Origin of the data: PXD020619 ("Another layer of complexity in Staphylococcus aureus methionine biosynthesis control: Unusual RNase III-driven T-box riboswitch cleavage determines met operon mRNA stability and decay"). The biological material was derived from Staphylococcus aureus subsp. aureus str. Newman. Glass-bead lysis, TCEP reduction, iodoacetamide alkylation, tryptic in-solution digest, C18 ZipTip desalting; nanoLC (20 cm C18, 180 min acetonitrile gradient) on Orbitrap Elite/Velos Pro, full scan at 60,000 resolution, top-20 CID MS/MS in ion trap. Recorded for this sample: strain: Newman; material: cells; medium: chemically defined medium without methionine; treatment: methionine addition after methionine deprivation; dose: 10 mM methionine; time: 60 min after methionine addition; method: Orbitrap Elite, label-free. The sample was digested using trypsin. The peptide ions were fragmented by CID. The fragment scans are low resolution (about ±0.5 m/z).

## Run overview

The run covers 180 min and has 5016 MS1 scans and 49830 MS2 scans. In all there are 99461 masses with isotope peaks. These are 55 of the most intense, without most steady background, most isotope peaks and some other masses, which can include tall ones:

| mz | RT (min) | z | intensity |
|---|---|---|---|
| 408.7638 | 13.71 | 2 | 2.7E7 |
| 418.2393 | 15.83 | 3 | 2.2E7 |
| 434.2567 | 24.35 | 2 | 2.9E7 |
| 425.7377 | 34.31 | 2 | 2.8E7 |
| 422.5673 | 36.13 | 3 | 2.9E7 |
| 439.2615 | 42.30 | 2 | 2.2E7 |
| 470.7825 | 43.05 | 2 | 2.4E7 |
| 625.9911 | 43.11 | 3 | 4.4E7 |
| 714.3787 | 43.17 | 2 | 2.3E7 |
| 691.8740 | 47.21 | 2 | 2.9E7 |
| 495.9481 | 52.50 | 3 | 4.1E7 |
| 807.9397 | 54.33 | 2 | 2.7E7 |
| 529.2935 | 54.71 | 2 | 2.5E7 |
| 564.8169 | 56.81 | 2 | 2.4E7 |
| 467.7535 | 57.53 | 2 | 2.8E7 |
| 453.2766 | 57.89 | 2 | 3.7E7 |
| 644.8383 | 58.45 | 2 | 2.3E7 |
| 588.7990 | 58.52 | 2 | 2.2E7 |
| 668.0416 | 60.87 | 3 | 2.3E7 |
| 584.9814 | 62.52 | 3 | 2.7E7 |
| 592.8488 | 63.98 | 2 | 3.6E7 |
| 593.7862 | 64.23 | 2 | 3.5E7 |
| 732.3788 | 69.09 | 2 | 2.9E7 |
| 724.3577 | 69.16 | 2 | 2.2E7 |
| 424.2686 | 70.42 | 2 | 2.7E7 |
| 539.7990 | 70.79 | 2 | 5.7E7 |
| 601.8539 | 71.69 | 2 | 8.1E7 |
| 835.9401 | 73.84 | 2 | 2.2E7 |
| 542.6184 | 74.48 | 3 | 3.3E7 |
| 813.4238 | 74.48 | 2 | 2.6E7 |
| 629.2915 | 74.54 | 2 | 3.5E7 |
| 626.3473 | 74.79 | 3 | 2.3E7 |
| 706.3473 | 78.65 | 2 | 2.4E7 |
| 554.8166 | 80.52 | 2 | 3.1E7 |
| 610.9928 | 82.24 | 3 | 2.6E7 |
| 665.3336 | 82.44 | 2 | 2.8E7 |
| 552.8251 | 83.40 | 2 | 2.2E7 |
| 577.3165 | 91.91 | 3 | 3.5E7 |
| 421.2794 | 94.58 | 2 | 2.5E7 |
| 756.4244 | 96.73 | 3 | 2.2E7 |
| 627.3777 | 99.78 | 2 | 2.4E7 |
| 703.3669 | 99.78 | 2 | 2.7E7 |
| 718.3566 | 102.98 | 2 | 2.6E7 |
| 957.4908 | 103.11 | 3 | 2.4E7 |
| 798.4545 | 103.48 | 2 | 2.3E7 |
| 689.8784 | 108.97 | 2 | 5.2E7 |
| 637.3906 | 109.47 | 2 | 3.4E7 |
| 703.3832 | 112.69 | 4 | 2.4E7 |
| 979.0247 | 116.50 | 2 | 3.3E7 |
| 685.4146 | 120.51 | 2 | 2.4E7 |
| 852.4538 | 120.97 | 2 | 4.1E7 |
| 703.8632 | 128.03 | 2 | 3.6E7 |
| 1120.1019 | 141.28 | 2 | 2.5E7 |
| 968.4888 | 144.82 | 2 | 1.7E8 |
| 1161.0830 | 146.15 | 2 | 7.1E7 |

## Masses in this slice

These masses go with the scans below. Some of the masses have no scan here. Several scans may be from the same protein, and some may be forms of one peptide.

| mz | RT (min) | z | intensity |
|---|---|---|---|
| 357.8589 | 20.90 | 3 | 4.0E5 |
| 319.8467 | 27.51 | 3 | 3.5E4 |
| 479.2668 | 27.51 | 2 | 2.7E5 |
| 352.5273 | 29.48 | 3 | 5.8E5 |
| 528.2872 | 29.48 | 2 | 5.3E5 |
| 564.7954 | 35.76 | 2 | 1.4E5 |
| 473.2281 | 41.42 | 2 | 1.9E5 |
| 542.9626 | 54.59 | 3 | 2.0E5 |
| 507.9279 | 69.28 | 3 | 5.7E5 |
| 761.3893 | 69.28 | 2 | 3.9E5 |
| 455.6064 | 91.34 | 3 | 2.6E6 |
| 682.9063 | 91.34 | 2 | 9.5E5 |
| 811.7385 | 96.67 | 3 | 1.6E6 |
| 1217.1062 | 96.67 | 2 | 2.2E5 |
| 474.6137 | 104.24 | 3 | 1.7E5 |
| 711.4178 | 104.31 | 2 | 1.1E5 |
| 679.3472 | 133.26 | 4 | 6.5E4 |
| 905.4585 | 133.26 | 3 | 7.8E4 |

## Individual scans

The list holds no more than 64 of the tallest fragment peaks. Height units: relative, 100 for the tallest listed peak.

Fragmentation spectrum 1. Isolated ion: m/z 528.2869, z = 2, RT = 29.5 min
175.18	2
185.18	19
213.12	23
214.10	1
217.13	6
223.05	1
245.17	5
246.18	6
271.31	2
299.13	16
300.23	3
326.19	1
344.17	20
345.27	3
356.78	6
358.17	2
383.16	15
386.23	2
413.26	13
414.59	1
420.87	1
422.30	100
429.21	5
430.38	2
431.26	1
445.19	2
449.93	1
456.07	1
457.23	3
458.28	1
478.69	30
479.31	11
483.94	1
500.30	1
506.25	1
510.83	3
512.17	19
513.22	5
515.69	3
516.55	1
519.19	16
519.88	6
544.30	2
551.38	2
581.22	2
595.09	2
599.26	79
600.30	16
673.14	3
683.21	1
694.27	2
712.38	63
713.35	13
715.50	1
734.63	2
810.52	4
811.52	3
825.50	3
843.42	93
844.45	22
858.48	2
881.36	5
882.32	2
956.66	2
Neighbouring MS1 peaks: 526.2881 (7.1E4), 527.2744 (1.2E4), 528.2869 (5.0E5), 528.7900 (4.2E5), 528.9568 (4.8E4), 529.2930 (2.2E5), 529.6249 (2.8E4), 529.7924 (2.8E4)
Best match: VLMLSEHAR
Probability correct: 0.99
From: FeS assembly protein SufD (sufD, A0A0H3KFA1)
Matched peaks: 175.18 y1 | 185.18 a2 | 213.12 b2 | 246.18 y2 | 344.17 b3 | 356.78 y6^2 | 383.16 y3 | 413.26 y7-18^2 | 422.30 y7^2 | 429.21 a4 | 457.23 b4 | 478.69 y8^2 | 512.17 y4 | 513.22 y4 iso1 | 519.19 p-18^2 | 544.30 b5 | 599.26 y5 | 600.30 y5 iso1 | 712.38 y6 | 713.35 y6 iso1 | 810.52 b7 | 811.52 b7 iso1 | 825.50 y7-18 | 843.42 y7 | 844.45 y7 iso1 | 881.36 b8 | 882.32 b8 iso1

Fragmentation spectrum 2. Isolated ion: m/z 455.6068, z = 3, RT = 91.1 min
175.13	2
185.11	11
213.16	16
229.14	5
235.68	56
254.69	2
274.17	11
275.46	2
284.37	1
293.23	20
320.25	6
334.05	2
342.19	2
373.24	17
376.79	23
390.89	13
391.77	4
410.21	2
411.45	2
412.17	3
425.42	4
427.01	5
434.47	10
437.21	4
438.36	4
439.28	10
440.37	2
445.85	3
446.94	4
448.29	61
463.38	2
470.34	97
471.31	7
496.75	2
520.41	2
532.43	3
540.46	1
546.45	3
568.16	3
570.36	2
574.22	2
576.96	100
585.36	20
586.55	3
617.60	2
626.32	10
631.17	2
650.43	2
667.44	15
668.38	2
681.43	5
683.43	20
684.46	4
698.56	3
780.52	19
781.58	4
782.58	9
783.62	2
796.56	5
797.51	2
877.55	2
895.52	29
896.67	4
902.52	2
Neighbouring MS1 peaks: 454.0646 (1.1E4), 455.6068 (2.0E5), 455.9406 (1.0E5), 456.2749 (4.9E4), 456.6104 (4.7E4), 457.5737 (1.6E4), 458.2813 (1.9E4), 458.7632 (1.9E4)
Best match: LVIHGFLDPVVR
Probability correct: 0.99
From: FeS assembly protein SufD (sufD, A0A0H3KFA1)
Matched peaks: 175.13 y1 | 185.11 a2 | 213.16 b2 | 235.68 y4^2 | 274.17 y2 | 293.23 y5^2 | 373.24 y3 | 390.89 b7^2 | 439.28 b8-18^2 | 448.29 b8^2 | 470.34 y4 | 471.31 y4 iso1 | 496.75 b9^2 | 546.45 b10^2 | 576.96 y10^2 | 585.36 y5 | 586.55 y5 iso1 | 626.32 y11^2 | 667.44 b6 | 668.38 b6 iso1 | 681.43 y6-17 | 698.56 y6 | 780.52 b7 | 781.58 b7 iso1 | 895.52 b8 | 896.67 b8 iso1 | 902.52 y8

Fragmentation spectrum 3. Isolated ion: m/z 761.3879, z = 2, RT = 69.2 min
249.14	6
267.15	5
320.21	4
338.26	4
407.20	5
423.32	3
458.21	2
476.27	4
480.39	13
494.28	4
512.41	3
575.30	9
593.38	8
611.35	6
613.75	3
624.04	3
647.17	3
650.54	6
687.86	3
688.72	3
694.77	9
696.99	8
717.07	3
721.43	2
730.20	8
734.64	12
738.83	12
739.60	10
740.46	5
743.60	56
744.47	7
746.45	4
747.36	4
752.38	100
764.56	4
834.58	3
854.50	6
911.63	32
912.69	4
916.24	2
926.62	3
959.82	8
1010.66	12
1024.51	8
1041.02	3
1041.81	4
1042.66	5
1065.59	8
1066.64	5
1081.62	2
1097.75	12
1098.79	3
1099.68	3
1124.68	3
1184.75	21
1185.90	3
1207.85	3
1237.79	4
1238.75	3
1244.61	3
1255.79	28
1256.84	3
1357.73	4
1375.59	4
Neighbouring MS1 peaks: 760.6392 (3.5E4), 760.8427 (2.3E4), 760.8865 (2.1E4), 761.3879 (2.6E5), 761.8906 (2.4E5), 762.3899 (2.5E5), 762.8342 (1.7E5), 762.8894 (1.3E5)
Best match: EHASSVFNGIGYIK
Probability correct: 0.99
From: FeS assembly protein SufD (sufD, A0A0H3KFA1)
Matched peaks: 249.14 b2-18 | 267.15 b2 | 320.21 b3-18 | 338.26 b3 | 407.20 b4-18 | 423.32 y3 | 480.39 y4 | 494.28 b5-18 | 512.41 b5 | 611.35 b6 | 650.54 y6 | 696.99 y13^2 | 752.38 p-18^2 | 764.56 y7 | 854.50 b8-18 | 911.63 y8 | 912.69 y8 iso1 | 1010.66 y9 | 1024.51 b10-18 | 1042.66 b10 | 1081.62 b11-18 | 1097.75 y10 | 1098.79 y10 iso1 | 1184.75 y11 | 1185.90 y11 iso1 | 1237.79 y12-18 | 1244.61 b12-18 | 1255.79 y12 | 1256.84 y12 iso1 | 1357.73 b13-18

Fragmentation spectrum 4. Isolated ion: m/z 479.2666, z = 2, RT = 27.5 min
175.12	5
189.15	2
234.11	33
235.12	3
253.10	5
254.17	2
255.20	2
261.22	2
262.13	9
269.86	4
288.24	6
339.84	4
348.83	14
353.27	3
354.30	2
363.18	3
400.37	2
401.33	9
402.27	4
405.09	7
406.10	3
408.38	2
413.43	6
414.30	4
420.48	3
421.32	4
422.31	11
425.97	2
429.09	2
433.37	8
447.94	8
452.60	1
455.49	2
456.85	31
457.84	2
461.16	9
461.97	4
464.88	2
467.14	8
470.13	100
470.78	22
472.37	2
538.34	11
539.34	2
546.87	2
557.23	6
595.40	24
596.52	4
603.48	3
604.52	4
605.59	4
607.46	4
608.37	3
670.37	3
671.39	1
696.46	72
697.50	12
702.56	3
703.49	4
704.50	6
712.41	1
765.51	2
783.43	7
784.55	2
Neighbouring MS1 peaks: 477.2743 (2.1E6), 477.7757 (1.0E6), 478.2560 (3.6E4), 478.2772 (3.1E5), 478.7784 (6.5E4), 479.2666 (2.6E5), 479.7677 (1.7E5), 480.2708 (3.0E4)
Best match: (+57.02)-GFTGHIIR
Probability correct: 0.85
From: FeS assembly protein SufD (sufD, A0A0H3KFA1)
Matched peaks: 175.12 y1 | 234.11 a2 | 262.13 b2 | 288.24 y2 | 348.83 y6^2 | 363.18 b3 | 401.33 y3 | 422.31 y7^2 | 470.13 p-18^2 | 538.34 y4 | 557.23 b5 | 595.40 y5 | 596.52 y5 iso1 | 670.37 b6 | 671.39 b6 iso1 | 696.46 y6 | 697.50 y6 iso1 | 783.43 b7 | 784.55 b7 iso1

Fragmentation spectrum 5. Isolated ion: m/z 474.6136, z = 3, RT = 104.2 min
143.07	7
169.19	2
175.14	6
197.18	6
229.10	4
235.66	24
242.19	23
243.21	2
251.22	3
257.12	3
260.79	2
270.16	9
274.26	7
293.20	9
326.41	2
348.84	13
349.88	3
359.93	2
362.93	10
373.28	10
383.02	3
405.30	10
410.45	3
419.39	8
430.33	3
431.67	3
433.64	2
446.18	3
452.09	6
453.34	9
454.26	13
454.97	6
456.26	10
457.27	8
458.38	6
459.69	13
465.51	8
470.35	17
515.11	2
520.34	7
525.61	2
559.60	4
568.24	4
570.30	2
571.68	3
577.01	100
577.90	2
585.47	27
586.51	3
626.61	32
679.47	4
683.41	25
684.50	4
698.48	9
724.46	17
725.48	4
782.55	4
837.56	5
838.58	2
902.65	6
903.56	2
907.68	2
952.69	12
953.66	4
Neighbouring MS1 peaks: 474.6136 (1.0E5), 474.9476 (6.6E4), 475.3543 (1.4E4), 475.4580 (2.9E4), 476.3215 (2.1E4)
Against scan 2, the neutral mass is about 57.02 Da heavier. Shared peaks include scan 2's y4, y4^2, y5, y5^2, y6, y8, y10^2 and y11^2. Shifted by that mass, divided by the ion's charge: scan 2's b2 to 270.16, b6 to 724.46, b7 to 837.56, b7^2 to 419.39, b8 to 952.69.
Best match: (+57.02)-LVIHGFLDPVVR
Probability correct: 0.90
From: FeS assembly protein SufD (sufD, A0A0H3KFA1)
Matched peaks: 143.07 a1 | 175.14 y1 | 235.66 y4^2 | 242.19 a2 | 270.16 b2 | 274.26 y2 | 293.20 y5^2 | 362.93 b6^2 | 373.28 y3 | 419.39 b7^2 | 453.34 y4-17 | 470.35 y4 | 577.01 y10^2 | 585.47 y5 | 586.51 y5 iso1 | 626.61 y11^2 | 698.48 y6 | 724.46 b6 | 725.48 b6 iso1 | 837.56 b7 | 838.58 b7 iso1 | 902.65 y8 | 903.56 y8 iso1 | 952.69 b8 | 953.66 b8 iso1

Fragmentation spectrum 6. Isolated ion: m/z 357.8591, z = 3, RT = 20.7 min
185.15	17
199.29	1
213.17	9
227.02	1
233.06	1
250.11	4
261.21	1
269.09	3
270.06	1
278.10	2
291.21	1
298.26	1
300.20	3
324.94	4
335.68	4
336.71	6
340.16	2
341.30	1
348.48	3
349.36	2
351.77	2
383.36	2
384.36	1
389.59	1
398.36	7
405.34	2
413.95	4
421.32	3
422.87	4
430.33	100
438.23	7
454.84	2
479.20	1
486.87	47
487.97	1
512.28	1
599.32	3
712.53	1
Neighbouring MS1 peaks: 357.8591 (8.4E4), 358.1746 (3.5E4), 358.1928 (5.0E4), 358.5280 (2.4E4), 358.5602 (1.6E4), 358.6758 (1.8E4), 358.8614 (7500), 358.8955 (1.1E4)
Compared with scan 1, this peptide measures about 16.00 Da heavier. Shared peaks include that scan's b2 and y5. Moved by the same mass, divided by the ion's charge: scan 1's y7^2 to 430.33, y8^2 to 486.87.
Best match: VLM(+15.99)LSEHAR
Probability correct: 0.99
From: FeS assembly protein SufD (sufD, A0A0H3KFA1)
Matched peaks: 185.15 a2 | 213.17 b2 | 300.20 y5^2 | 413.95 b7^2 | 421.32 y7-18^2 | 430.33 y7^2 | 486.87 y8^2 | 599.32 y5

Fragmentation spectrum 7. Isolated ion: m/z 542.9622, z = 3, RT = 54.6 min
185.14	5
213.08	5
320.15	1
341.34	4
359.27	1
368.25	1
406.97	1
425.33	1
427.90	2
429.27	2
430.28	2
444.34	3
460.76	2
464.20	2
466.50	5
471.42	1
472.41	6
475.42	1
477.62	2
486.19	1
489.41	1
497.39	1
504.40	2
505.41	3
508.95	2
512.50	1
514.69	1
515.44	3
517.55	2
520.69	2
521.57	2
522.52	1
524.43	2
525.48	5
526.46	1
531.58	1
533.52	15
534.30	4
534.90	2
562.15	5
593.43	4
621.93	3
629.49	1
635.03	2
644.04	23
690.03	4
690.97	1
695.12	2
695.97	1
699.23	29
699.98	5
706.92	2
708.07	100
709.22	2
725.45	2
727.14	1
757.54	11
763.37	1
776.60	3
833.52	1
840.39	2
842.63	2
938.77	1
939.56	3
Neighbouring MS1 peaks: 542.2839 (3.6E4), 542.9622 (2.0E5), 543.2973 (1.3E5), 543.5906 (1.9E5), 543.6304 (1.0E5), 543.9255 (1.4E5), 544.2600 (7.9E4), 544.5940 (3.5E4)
Best match: IVQYGKETDGYILK
Probability correct: 0.99
From: FeS assembly protein SufD (sufD, A0A0H3KFA1)
Matched peaks: 185.14 a2 | 213.08 b2 | 341.34 b3 | 472.41 y12^3 | 504.40 b4 | 533.52 y9^2 or a5 | 593.43 y5 | 644.04 y11^2 | 699.23 y12-18^2 or y12-17^2 | 708.07 y12^2 | 757.54 y13^2

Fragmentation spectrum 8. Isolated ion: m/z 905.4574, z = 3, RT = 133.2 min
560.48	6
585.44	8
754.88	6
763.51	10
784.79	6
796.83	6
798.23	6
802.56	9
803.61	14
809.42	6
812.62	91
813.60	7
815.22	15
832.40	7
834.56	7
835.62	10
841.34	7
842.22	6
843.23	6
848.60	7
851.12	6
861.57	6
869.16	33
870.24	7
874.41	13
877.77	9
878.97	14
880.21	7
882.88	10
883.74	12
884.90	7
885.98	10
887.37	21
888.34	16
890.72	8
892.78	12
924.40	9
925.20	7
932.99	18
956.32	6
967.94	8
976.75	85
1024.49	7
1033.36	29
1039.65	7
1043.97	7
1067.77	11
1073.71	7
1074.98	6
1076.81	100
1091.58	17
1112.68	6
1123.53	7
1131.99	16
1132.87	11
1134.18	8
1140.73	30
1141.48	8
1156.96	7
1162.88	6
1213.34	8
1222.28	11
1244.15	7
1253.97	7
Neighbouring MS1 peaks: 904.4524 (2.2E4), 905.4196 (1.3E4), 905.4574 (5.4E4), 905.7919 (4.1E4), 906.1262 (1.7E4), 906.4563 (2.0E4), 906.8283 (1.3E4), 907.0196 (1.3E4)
Best match: GDVYQSLSQLPESVREIIDVDHSK
Probability correct: 0.90
From: FeS assembly protein SufD (sufD, A0A0H3KFA1)
Matched peaks: 585.44 y5 | 763.51 b7 | 803.61 y14-18^2 | 812.62 y14^2 | 815.22 y21^3 | 832.40 b8-18 | 869.16 y15^2 | 885.98 b16-18^2 | 932.99 y16^2 | 976.75 y17^2 | 1033.36 y18^2 | 1067.77 y19-18^2 | 1076.81 y19^2 | 1091.58 b10 | 1140.73 y20^2 | 1213.34 y21-18^2 | 1222.28 y21^2

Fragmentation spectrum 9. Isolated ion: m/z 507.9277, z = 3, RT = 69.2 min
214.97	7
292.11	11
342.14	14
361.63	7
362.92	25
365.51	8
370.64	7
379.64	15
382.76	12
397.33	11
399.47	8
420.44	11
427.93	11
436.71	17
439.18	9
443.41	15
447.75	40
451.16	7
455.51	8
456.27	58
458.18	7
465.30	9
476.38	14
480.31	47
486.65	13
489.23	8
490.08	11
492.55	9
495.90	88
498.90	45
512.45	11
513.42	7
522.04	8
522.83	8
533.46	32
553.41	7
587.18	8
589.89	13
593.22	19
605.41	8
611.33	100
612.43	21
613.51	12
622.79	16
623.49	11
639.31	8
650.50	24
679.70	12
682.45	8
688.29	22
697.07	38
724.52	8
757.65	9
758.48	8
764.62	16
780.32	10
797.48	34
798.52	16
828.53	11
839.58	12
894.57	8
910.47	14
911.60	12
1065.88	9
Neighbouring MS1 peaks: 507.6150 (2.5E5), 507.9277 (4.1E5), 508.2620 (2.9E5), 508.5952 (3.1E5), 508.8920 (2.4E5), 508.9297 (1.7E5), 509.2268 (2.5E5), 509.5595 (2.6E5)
The same neutral mass as scan 3, at another charge and at about the same time. Recurring here: scan 3's b5, b6, y4, y6, y7 and y13^2.
Best match: EHASSVFNGIGYIK
Probability correct: 0.99
From: FeS assembly protein SufD (sufD, A0A0H3KFA1)
Matched peaks: 370.64 b7-18^2 | 379.64 b7^2 | 382.76 y7^2 | 427.93 b8-18^2 | 436.71 b8^2 | 456.27 y8^2 | 465.30 b9^2 or y13^3 | 480.31 y4 | 512.45 b5 | 522.04 b10^2 | 611.33 b6 | 612.43 b6 iso1 | 650.50 y6 | 697.07 y13^2 | 764.62 y7 | 894.57 y8-17

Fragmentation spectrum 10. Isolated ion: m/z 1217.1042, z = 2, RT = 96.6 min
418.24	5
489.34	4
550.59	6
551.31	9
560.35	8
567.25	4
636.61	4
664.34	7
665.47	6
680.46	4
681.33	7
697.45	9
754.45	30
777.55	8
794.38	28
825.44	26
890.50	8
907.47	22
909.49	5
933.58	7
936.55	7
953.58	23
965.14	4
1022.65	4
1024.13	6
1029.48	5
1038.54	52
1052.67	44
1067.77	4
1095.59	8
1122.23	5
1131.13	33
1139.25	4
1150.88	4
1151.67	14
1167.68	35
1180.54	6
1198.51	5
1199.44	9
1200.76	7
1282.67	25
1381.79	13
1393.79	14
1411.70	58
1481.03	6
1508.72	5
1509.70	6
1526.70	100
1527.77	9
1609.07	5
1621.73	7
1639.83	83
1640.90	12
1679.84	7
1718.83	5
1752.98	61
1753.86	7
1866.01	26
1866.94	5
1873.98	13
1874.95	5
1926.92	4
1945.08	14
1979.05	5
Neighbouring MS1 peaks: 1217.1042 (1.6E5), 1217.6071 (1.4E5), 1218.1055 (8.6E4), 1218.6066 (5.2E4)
Best match: GDANPILLIDEDDVQAGHAASVGR
Probability correct: 0.99
From: FeS assembly protein SufD (sufD, A0A0H3KFA1)
Matched peaks: 418.24 y4 | 489.34 y5 | 551.31 b6-17 | 560.35 y6 | 664.34 b7-17 | 680.46 y7-17 | 681.33 b7 | 697.45 y7 | 754.45 y8 | 777.55 b8-17 | 794.38 b8 | 825.44 y9 | 890.50 b9-17 | 907.47 b9 | 933.58 y18^2 | 936.55 y10-17 | 953.58 y10 | 1022.65 b10 | 1038.54 y20^2 | 1052.67 y11 | 1095.59 y21^2 | 1131.13 y22^2 | 1151.67 b11 | 1167.68 y12 | 1282.67 y13 | 1381.79 b13 | 1393.79 y14-18 | 1411.70 y14 | 1508.72 y15-18 | 1509.70 y15-17 | 1526.70 y15 | 1527.77 y15 iso1 | 1621.73 y16-18 | 1639.83 y16 | 1640.90 y16 iso1 | 1679.84 b16 | 1718.83 b17-18 | 1752.98 y17 | 1753.86 y17 iso1 | 1866.01 y18 | 1866.94 y18 iso1 | 1873.98 b18 | 1874.95 b18 iso1 | 1926.92 b19-18 | 1945.08 b19 | 1979.05 y19

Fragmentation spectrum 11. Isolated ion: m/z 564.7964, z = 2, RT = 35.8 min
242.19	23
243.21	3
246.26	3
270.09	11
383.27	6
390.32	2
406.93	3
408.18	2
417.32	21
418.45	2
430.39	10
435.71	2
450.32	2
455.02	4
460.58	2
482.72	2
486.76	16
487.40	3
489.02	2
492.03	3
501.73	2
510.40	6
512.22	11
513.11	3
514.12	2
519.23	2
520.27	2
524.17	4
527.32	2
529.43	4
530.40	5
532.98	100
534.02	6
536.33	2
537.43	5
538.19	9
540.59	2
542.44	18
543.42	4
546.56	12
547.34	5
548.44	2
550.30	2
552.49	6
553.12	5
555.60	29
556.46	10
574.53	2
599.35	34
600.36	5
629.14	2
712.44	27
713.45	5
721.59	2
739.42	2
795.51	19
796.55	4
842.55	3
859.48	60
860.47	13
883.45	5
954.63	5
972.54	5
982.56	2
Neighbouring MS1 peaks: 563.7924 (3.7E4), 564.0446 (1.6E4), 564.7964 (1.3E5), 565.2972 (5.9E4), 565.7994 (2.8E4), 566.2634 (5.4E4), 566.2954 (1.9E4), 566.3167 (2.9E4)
Compared with scan 6, the neutral mass is about 57.02 Da heavier. Shared peaks include that scan's y5, y7^2 and y8^2. Shifted by that mass: scan 6's b2 to 270.09.
Best match: (+57.02)-VLM(+15.99)LSEHAR
Probability correct: 0.80
From: FeS assembly protein SufD (sufD, A0A0H3KFA1), if the peptide is right
Matched peaks: 242.19 a2 | 246.26 y2 | 270.09 b2 | 383.27 y3 | 417.32 b3 | 418.45 b3 iso1 | 430.39 y7^2 | 486.76 y8^2 | 512.22 y4 | 513.11 y4 iso1 | 530.40 b4 | 555.60 p-18^2 | 599.35 y5 | 600.36 y5 iso1 | 712.44 y6 | 713.45 y6 iso1 | 859.48 y7 | 860.47 y7 iso1 | 883.45 b7 | 972.54 y8

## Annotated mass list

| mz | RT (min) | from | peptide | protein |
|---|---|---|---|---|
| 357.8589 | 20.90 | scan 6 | VLM(+15.99)LSEHAR | sufD |
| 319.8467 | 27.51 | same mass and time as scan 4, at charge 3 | (+57.02)-GFTGHIIR | sufD |
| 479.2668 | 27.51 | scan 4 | (+57.02)-GFTGHIIR | sufD |
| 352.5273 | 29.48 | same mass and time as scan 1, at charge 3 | VLMLSEHAR | sufD |
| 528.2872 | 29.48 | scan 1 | VLMLSEHAR | sufD |
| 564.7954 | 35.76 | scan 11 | (+57.02)-VLM(+15.99)LSEHAR (uncertain) | sufD, if the peptide is right |
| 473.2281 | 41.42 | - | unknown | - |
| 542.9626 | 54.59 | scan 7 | IVQYGKETDGYILK | sufD |
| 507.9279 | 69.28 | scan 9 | EHASSVFNGIGYIK | sufD |
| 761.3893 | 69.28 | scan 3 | EHASSVFNGIGYIK | sufD |
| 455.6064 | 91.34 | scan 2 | LVIHGFLDPVVR | sufD |
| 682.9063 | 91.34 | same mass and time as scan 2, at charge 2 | LVIHGFLDPVVR | sufD |
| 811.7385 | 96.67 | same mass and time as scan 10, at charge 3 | GDANPILLIDEDDVQAGHAASVGR | sufD |
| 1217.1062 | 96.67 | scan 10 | GDANPILLIDEDDVQAGHAASVGR | sufD |
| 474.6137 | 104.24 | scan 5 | (+57.02)-LVIHGFLDPVVR | sufD |
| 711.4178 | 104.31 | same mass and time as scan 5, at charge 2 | (+57.02)-LVIHGFLDPVVR | sufD |
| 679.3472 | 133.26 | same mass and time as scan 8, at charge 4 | GDVYQSLSQLPESVREIIDVDHSK | sufD |
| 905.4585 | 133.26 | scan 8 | GDVYQSLSQLPESVREIIDVDHSK | sufD |

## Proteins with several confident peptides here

- Scans 1, 2, 3, 4, 5, 6, 7, 8, 9 and 10: 7 peptides of FeS assembly protein SufD (sufD, A0A0H3KFA1). These scans cover residues 65-88, 239-246, 303-316, 322-335, 349-381 and 403-414 of its 435 residues. Scan 11 may belong here too.